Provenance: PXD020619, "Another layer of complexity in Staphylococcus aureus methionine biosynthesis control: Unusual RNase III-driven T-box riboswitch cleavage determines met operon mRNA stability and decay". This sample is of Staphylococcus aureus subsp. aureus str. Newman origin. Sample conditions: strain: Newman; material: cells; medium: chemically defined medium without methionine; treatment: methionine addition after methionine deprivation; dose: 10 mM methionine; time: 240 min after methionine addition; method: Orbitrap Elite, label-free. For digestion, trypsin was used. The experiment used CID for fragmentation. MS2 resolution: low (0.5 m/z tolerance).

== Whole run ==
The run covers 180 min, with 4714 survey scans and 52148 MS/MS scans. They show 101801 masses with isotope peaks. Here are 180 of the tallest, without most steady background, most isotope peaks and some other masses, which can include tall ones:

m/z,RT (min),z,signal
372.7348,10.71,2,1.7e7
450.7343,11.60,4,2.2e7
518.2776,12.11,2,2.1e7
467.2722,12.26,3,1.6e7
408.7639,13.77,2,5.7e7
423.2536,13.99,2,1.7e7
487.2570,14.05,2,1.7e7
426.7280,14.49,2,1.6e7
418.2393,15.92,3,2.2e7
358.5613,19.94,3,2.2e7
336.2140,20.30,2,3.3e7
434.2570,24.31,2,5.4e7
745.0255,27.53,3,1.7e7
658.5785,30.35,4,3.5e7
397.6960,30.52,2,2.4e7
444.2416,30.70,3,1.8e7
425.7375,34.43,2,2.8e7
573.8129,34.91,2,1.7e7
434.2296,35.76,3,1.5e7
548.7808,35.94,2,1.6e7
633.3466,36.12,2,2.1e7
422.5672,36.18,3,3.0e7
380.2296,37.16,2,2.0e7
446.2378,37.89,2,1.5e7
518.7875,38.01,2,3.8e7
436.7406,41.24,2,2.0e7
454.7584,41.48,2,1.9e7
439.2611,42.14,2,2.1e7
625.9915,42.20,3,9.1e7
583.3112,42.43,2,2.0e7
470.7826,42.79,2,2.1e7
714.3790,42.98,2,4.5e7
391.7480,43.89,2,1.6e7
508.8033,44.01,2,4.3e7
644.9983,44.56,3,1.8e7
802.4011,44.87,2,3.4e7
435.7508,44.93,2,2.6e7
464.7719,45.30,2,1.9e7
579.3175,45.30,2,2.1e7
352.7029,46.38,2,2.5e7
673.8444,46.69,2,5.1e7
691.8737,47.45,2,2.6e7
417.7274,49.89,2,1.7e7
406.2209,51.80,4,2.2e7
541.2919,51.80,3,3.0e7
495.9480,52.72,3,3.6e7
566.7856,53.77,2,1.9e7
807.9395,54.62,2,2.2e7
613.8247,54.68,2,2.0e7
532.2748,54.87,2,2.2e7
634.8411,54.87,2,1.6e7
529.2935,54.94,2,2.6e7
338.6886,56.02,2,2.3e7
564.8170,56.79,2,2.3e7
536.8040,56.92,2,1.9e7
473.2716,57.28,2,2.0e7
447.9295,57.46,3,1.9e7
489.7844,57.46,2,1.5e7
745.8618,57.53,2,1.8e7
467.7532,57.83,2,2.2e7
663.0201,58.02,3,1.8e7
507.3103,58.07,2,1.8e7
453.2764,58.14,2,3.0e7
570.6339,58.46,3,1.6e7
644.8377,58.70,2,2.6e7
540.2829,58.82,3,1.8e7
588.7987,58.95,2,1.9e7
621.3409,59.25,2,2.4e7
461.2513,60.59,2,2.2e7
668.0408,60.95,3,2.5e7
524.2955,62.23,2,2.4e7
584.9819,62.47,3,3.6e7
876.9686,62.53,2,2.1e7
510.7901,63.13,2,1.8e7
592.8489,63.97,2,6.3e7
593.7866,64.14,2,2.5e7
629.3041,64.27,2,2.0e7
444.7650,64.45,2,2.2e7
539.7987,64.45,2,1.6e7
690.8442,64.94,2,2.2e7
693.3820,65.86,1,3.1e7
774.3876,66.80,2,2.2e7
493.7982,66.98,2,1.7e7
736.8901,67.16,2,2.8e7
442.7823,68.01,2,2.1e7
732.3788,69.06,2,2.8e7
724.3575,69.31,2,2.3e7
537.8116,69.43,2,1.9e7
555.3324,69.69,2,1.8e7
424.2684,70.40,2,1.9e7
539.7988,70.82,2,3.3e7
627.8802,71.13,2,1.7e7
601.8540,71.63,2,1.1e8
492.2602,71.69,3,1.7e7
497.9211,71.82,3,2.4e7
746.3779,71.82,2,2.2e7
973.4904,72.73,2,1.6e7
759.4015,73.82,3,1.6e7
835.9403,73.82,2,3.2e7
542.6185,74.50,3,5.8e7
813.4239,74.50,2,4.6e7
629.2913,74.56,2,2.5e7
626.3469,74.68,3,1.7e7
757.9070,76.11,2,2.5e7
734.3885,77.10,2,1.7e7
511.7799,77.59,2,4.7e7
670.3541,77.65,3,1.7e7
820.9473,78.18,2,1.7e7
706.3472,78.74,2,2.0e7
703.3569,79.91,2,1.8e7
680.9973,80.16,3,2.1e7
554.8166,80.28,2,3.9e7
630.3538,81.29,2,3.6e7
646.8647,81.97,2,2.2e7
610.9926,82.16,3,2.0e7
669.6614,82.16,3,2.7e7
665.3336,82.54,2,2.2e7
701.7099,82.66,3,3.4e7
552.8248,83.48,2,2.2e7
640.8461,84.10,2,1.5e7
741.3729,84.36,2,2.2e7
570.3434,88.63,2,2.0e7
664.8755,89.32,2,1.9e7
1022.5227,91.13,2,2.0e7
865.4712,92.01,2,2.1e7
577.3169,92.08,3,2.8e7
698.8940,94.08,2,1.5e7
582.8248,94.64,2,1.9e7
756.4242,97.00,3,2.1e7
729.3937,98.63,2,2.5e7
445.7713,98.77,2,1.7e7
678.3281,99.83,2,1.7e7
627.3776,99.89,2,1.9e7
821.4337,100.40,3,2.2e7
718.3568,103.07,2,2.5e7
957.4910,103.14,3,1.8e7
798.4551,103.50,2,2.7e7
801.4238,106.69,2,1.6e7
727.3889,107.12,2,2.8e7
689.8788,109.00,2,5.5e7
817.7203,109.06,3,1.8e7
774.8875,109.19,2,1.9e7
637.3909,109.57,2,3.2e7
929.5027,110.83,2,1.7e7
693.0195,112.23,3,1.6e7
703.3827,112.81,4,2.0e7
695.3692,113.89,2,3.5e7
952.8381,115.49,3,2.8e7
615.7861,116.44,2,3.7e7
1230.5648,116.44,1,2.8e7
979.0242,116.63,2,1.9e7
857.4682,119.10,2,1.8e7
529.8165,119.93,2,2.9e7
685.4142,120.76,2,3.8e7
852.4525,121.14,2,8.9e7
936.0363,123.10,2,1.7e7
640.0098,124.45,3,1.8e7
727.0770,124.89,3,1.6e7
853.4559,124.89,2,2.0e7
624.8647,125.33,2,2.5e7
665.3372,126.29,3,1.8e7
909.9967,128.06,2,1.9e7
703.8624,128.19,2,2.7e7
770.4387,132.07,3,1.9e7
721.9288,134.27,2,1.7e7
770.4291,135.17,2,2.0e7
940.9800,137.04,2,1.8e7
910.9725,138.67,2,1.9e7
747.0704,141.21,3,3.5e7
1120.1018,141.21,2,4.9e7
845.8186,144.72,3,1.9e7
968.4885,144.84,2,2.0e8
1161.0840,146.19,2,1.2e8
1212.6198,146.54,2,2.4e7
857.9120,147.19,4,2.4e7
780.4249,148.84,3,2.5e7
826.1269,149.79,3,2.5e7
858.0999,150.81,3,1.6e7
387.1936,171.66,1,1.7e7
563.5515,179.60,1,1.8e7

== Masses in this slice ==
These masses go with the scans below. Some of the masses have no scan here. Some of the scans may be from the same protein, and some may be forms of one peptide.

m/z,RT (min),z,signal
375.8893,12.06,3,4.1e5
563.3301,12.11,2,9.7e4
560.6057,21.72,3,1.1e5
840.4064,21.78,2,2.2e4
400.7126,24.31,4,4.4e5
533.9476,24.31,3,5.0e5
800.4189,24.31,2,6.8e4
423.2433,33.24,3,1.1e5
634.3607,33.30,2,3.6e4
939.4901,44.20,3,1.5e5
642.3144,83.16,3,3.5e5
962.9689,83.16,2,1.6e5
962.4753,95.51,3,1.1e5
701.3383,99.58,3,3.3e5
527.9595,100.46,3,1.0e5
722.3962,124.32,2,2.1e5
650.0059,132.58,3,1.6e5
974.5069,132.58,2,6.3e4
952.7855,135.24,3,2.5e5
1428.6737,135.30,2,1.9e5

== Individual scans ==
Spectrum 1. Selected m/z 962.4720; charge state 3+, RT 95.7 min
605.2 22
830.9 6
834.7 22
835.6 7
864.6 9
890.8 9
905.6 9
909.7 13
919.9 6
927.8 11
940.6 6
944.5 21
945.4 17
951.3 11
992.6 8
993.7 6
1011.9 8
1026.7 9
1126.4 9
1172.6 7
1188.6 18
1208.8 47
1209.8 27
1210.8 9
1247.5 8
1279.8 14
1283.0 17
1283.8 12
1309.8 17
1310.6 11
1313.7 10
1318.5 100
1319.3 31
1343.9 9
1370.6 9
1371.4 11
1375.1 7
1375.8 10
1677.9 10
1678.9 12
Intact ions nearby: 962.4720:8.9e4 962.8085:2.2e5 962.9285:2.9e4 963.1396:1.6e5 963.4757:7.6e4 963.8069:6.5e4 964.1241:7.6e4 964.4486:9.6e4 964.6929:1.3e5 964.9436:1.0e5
Proposed sequence: HLAAELNDQGFSC[+57.0215]YAPNYPGHGLLLK
Confidence: confident, 99%
Annotated peaks: [(605.2, "y11++"), (834.7, "y8"), (835.6, "y8 iso1"), (864.6, "b8"), (992.6, "b9"), (993.7, "b9 iso1"), (1011.9, "y18++"), (1026.7, "b18++"), (1126.4, "y20++"), (1208.8, "y11"), (1209.8, "y11 iso1"), (1247.5, "y22++"), (1279.8, "y12"), (1283.0, "y23++"), (1313.7, "b24++"), (1318.5, "y24++"), (1370.6, "b25++"), (1375.1, "y25++"), (1677.9, "b15"), (1678.9, "b15 iso1")]

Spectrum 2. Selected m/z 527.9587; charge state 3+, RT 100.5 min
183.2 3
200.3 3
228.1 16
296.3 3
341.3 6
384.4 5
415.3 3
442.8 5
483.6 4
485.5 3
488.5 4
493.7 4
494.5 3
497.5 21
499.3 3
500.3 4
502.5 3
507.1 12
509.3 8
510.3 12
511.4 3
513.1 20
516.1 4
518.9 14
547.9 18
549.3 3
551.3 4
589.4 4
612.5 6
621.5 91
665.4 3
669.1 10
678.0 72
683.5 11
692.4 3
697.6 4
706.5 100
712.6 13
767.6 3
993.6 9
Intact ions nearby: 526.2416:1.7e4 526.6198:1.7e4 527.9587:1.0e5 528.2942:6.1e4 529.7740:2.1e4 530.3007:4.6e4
Proposed sequence: [+57.0215]-LGIFTPELEQLHK
Confidence: probable, 85%
Annotated peaks: [(200.3, "a2"), (228.1, "b2"), (341.3, "b3"), (384.4, "y6++"), (497.5, "y8++"), (547.9, "y9++"), (589.4, "b5"), (612.5, "y10-H2O++"), (621.5, "y10++"), (669.1, "y11-H2O++"), (678.0, "y11++"), (706.5, "y12++"), (767.6, "y6"), (993.6, "y8")]

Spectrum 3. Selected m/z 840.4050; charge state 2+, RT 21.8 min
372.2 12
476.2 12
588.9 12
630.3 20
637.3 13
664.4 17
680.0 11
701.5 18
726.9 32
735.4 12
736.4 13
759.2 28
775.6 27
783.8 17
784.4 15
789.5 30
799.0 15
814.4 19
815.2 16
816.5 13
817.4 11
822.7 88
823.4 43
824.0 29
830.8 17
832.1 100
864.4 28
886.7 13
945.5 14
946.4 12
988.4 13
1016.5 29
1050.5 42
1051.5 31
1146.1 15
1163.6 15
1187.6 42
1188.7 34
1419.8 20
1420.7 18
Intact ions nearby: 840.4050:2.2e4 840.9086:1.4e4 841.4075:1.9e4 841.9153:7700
Proposed sequence: INHQHWEAFQQNK
Confidence: confident, 99%
Annotated peaks: [(372.2, "y3-NH3"), (476.2, "b4-NH3"), (630.3, "b5"), (664.4, "y5"), (726.9, "y11++"), (735.4, "y6"), (816.5, "b6"), (864.4, "y7"), (945.5, "b7"), (1016.5, "b8"), (1050.5, "y8"), (1051.5, "y8 iso1"), (1163.6, "b9"), (1187.6, "y9"), (1188.7, "y9 iso1"), (1419.8, "b11"), (1420.7, "b11 iso1")]

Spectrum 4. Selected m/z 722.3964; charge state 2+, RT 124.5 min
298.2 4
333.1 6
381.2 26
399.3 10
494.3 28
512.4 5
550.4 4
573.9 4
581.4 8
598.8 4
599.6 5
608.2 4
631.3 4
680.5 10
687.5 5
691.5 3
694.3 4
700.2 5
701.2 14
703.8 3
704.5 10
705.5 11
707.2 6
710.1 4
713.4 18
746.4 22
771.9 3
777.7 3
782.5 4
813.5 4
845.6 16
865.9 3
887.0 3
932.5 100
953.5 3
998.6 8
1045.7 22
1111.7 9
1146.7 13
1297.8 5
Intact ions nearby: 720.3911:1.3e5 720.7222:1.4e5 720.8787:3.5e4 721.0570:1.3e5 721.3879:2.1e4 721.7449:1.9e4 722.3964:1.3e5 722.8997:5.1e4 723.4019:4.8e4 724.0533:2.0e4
Proposed sequence: [+26.0157]-TGLTISVDNAIWK
Confidence: likely, 80%
Annotated peaks: [(298.2, "b3"), (333.1, "y2"), (381.2, "b4-H2O"), (399.3, "b4"), (494.3, "b5-H2O"), (512.4, "b5"), (573.9, "y10++"), (581.4, "b6-H2O"), (631.3, "y5"), (680.5, "b7-H2O"), (713.4, "precursor-H2O++"), (746.4, "y6"), (813.5, "b8"), (845.6, "y7"), (932.5, "y8"), (998.6, "b10"), (1045.7, "y9"), (1111.7, "b11"), (1146.7, "y10"), (1297.8, "b12")]

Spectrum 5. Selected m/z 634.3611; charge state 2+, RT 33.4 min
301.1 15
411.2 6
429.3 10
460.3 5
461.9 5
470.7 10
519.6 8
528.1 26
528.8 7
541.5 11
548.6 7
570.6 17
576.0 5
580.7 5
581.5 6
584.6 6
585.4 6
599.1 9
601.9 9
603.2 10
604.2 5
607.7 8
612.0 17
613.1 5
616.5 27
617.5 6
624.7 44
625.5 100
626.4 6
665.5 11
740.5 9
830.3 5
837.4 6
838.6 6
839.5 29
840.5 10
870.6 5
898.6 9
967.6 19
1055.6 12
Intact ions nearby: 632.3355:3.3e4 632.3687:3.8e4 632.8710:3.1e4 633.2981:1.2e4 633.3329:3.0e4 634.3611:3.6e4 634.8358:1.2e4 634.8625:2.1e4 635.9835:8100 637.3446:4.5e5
Proposed sequence: VIDFQHVKPGK
Confidence: confident, 99%
Annotated peaks: [(301.1, "y3"), (429.3, "y4"), (470.7, "y8++"), (576.0, "y10-H2O++"), (603.2, "b5"), (604.2, "b5 iso1"), (625.5, "precursor-H2O++"), (665.5, "y6"), (740.5, "b6"), (839.5, "b7"), (840.5, "b7 iso1"), (967.6, "b8"), (1055.6, "y9")]

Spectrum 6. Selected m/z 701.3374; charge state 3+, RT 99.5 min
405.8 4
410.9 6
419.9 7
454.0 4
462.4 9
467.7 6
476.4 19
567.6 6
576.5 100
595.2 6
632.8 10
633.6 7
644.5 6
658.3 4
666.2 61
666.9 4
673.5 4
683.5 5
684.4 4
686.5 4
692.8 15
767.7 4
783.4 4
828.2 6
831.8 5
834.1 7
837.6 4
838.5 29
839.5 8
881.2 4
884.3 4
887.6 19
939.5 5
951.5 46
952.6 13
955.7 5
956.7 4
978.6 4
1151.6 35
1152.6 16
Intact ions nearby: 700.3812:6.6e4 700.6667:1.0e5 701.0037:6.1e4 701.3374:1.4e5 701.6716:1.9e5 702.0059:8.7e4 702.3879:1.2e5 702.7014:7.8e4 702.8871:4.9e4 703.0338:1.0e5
Proposed sequence: GFDHNPGIIPDYEINSWK
Confidence: probable, 90%
Annotated peaks: [(419.9, "b8++"), (476.4, "b9++"), (576.5, "y9++"), (632.8, "y10++"), (838.5, "b8"), (839.5, "b8 iso1"), (939.5, "y7"), (951.5, "b9"), (952.6, "b9 iso1"), (978.6, "b17++"), (1151.6, "y9"), (1152.6, "y9 iso1")]

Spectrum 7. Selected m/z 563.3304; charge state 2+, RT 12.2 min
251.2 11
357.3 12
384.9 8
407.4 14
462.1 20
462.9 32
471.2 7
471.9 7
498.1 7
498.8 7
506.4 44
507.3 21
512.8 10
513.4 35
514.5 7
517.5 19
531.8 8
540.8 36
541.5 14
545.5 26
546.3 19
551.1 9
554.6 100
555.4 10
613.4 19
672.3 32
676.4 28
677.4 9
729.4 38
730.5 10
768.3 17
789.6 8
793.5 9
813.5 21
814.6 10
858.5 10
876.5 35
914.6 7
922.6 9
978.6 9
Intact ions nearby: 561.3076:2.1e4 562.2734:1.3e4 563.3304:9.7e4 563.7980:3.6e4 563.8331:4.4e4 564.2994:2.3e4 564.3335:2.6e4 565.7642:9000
Proposed sequence: LAQHYPLKR
Confidence: confident, 99%
Annotated peaks: [(407.4, "y6++"), (471.2, "y7++"), (513.4, "y4"), (514.5, "y4 iso1"), (554.6, "precursor-H2O++"), (613.4, "b5"), (676.4, "y5"), (677.4, "y5 iso1"), (813.5, "y6"), (814.6, "y6 iso1")]

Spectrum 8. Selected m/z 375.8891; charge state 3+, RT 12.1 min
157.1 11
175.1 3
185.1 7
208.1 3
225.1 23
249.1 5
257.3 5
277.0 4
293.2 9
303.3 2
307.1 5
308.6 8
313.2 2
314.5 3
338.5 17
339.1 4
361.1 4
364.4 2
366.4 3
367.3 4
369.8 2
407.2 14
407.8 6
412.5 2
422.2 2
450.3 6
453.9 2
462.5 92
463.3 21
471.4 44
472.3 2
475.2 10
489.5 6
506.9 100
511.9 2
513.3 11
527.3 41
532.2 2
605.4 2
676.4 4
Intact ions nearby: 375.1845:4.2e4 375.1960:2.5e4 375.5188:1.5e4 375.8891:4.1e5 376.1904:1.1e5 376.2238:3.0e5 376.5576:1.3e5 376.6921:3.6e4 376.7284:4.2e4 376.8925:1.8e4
The same neutral mass as scan 7, in a different charge state and at about the same time. Shared peaks include that scan's y4, y5, y6++ and y7++.
Proposed sequence: LAQHYPLKR
Confidence: confident, 99%
Annotated peaks: [(175.1, "y1"), (185.1, "b2"), (257.3, "y4++"), (303.3, "y2"), (307.1, "b5++"), (313.2, "b3"), (338.5, "y8+++ or y5++"), (407.2, "y6++"), (450.3, "b4"), (471.4, "y7++"), (506.9, "y8++"), (513.3, "y4"), (676.4, "y5")]

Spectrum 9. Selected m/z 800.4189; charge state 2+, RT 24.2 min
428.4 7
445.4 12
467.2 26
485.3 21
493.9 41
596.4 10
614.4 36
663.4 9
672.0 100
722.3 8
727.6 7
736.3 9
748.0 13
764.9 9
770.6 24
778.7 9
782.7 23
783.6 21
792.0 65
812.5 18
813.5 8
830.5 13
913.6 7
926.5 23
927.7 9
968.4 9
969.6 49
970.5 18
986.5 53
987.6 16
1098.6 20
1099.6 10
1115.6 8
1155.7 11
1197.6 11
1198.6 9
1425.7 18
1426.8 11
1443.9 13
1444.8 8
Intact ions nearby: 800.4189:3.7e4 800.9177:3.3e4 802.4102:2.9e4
Proposed sequence: AGEKVEPAMIENRR
Confidence: confident, 99%
Annotated peaks: [(428.4, "y3-NH3"), (445.4, "y3"), (467.2, "b5-H2O"), (485.3, "b5"), (493.9, "y8++"), (596.4, "b6-H2O"), (614.4, "b6"), (672.0, "y11++"), (727.6, "y12-H2O++"), (736.3, "y12++"), (764.9, "y13++"), (913.6, "b9"), (969.6, "y8-NH3"), (970.5, "y8-NH3 iso1"), (986.5, "y8"), (987.6, "y8 iso1"), (1098.6, "y9-NH3"), (1099.6, "y9-NH3 iso1"), (1115.6, "y9"), (1155.7, "b11"), (1197.6, "y10-NH3"), (1198.6, "y10-NH3 iso1"), (1425.7, "b13"), (1426.8, "b13 iso1")]

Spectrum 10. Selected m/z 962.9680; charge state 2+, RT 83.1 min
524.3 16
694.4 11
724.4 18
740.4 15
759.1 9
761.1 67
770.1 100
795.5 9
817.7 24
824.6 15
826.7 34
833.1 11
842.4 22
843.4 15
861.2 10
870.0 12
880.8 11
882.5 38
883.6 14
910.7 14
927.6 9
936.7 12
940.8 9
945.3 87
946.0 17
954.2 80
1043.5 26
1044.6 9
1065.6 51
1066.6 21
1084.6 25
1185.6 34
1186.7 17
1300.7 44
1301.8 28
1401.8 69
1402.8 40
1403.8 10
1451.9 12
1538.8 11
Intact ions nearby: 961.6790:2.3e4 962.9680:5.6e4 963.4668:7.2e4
Proposed sequence: WSIHTDTSDSTGYTLLK
Confidence: confident, 99%
Annotated peaks: [(524.3, "b4"), (694.4, "y6"), (740.4, "b6"), (770.1, "y14++"), (795.5, "y7"), (817.7, "y15-H2O++"), (826.7, "y15++"), (861.2, "y16-H2O++"), (870.0, "y16++"), (882.5, "y8"), (883.6, "y8 iso1"), (954.2, "precursor-H2O++"), (1043.5, "b9"), (1044.6, "b9 iso1"), (1084.6, "y10"), (1185.6, "y11"), (1186.7, "y11 iso1"), (1300.7, "y12"), (1301.8, "y12 iso1"), (1401.8, "y13"), (1402.8, "y13 iso1"), (1538.8, "y14")]

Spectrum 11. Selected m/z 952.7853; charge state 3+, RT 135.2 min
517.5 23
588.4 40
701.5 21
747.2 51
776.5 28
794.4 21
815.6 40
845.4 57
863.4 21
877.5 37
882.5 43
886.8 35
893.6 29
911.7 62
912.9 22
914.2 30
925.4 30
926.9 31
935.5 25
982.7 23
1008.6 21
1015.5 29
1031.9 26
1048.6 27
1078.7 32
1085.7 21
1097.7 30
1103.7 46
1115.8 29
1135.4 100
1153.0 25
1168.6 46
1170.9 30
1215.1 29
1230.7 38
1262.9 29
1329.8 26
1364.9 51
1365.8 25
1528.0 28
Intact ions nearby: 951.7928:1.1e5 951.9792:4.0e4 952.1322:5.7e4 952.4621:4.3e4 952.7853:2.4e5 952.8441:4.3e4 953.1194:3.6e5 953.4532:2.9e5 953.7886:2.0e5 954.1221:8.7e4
Proposed sequence: EIFEQFVDC[+57.0215]PVYVDNDANIAALGEK
Confidence: confident, 99%
Annotated peaks: [(517.5, "y5"), (588.4, "y6"), (701.5, "y7"), (747.2, "y14++"), (776.5, "b6-H2O"), (794.4, "b6"), (815.6, "y8"), (845.4, "y16++"), (886.8, "y9"), (893.6, "b7"), (925.4, "y17++"), (982.7, "y18++"), (1008.6, "b8"), (1031.9, "y19++"), (1078.7, "b18++"), (1115.8, "y11"), (1135.4, "b19++"), (1168.6, "b9"), (1170.9, "b20++"), (1230.7, "y12"), (1262.9, "b22++"), (1329.8, "y13"), (1528.0, "b12")]

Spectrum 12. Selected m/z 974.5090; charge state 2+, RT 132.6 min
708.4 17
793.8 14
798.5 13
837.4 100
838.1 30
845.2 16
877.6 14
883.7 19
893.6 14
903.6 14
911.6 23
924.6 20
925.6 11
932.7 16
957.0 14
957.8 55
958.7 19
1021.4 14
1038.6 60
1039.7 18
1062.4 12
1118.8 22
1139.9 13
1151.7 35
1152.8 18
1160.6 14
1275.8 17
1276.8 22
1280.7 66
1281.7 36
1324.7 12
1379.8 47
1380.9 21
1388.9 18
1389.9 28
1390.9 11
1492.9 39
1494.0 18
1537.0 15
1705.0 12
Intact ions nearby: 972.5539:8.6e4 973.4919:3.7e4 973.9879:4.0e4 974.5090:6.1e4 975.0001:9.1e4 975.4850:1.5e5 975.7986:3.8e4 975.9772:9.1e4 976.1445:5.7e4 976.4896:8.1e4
Proposed sequence: FQHFIDDIMTNLNVIK
Confidence: probable, 90%
Annotated peaks: [(837.4, "y14++"), (845.2, "b14++"), (903.6, "b7"), (932.7, "y8"), (1160.6, "y10"), (1275.8, "y11"), (1388.9, "y12")]

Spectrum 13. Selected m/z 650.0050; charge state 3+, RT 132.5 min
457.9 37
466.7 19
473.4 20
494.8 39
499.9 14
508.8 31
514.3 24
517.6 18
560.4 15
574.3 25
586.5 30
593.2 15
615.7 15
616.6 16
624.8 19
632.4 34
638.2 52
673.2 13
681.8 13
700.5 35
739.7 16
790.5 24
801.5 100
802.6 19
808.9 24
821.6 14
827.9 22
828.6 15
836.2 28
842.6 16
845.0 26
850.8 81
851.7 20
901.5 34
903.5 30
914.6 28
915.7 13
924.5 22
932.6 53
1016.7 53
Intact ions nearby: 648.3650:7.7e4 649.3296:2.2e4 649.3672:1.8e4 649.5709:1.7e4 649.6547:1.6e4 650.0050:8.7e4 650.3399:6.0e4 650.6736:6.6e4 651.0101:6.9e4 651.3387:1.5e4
Same neutral mass as scan 12, at another charge and at about the same time. Shared peaks include scan 12's b7, b14++ and y8.
Proposed sequence: FQHFIDDIMTNLNVIK
Confidence: confident, 99%
Annotated peaks: [(466.7, "y8++"), (473.4, "y4"), (499.9, "b8-H2O++"), (508.8, "b8++"), (560.4, "b4"), (574.3, "b9++"), (586.5, "y5"), (624.8, "b10++"), (638.2, "y11++"), (681.8, "b11++"), (700.5, "y6"), (801.5, "y7"), (802.6, "y7 iso1"), (836.2, "b14-H2O++"), (845.0, "b14++"), (903.5, "b7"), (914.6, "y8-H2O"), (915.7, "y8-H2O iso1"), (932.6, "y8"), (1016.7, "b8")]

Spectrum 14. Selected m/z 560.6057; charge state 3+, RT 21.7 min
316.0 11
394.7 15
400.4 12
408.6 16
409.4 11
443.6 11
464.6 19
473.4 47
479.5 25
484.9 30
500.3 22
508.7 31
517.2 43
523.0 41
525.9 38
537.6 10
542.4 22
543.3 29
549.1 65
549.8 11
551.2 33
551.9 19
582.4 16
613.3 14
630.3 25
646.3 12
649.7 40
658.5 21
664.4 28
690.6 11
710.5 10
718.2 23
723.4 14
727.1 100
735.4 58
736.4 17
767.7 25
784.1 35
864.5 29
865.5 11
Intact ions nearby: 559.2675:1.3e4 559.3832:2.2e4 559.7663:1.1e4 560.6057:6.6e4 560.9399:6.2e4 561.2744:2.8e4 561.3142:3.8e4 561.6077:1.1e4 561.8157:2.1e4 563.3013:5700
Same neutral mass as scan 3, in a different charge state and at about the same time. Shared peaks include that scan's b5, y5, y6, y7 and y11++.
Proposed sequence: INHQHWEAFQQNK
Confidence: confident, 99%
Annotated peaks: [(316.0, "b5++ or b7+++"), (408.6, "b6++"), (473.4, "b7++"), (484.9, "y11+++"), (508.7, "b8++"), (517.2, "y4"), (523.0, "y12+++"), (525.9, "y8++"), (582.4, "b9++"), (613.3, "b5-NH3"), (630.3, "b5"), (646.3, "b10++ or y5-H2O"), (658.5, "y10++"), (664.4, "y5"), (710.5, "b11++"), (727.1, "y11++"), (735.4, "y6"), (736.4, "y6 iso1"), (767.7, "b12++"), (784.1, "y12++"), (864.5, "y7"), (865.5, "y7 iso1")]

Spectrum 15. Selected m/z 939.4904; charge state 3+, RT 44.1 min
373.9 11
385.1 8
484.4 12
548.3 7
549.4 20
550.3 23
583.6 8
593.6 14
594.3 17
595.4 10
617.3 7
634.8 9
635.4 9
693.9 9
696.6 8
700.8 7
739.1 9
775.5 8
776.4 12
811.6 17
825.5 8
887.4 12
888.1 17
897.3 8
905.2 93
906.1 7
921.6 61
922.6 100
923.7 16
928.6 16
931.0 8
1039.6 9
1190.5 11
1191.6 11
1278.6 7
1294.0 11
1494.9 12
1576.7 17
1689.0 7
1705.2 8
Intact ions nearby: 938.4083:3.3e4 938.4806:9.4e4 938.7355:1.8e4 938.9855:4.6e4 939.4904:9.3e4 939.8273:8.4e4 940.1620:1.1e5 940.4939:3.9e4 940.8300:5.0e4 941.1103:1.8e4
Proposed sequence: unassigned

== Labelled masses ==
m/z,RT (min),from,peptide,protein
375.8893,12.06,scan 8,LAQHYPLKR,Serine aminopeptidase S33 domain-containing protein (A0A0H3K6C1)
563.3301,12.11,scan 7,LAQHYPLKR,Serine aminopeptidase S33 domain-containing protein (A0A0H3K6C1)
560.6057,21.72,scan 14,INHQHWEAFQQNK,Uncharacterized protein (A0A0H3K863)
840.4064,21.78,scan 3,INHQHWEAFQQNK,Uncharacterized protein (A0A0H3K863)
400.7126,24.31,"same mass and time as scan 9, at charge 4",AGEKVEPAMIENRR,efp
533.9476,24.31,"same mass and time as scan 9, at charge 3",AGEKVEPAMIENRR,efp
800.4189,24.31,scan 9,AGEKVEPAMIENRR,efp
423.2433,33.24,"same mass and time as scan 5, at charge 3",VIDFQHVKPGK,efp
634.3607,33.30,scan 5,VIDFQHVKPGK,efp
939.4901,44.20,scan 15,no label,-
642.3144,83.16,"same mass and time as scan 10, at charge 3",WSIHTDTSDSTGYTLLK,glk
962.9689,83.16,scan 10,WSIHTDTSDSTGYTLLK,glk
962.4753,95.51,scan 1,HLAAELNDQGFSC[+57.0215]YAPNYPGHGLLLK,Serine aminopeptidase S33 domain-containing protein (A0A0H3K6C1)
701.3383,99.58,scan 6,GFDHNPGIIPDYEINSWK,Uncharacterized protein (A0A0H3K863)
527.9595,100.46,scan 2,[+57.0215]-LGIFTPELEQLHK,glk
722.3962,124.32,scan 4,[+26.0157]-TGLTISVDNAIWK (uncertain),"efp, if the peptide is right"
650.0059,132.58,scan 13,FQHFIDDIMTNLNVIK,Serine aminopeptidase S33 domain-containing protein (A0A0H3K6C1)
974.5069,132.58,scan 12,FQHFIDDIMTNLNVIK,Serine aminopeptidase S33 domain-containing protein (A0A0H3K6C1)
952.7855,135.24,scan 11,EIFEQFVDC[+57.0215]PVYVDNDANIAALGEK,glk
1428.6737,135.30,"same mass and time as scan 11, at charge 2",EIFEQFVDC[+57.0215]PVYVDNDANIAALGEK,glk

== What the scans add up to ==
- Scans 1, 7, 8, 12 and 13: 3 peptides of Serine aminopeptidase S33 domain-containing protein (NWMN_0422, A0A0H3K6C1). These scans cover residues 34-59, 103-111 and 165-180 of its 244 residues.
- Scans 2, 10 and 11: 3 peptides of Glucokinase (glk, A0A0H3K8S3). These scans cover residues 17-46 and 100-124 of its 328 residues.
- Scans 3, 6 and 14: 2 peptides of Uncharacterized protein (NWMN_1085, A0A0H3K863). These scans cover residues 50-62 and 207-224 of its 231 residues.
- Scans 5 and 9: 2 peptides of Elongation factor P (efp, A6QH73). These scans cover residues 22-32 and 56-69 of its 185 residues. Scan 4 may belong here too.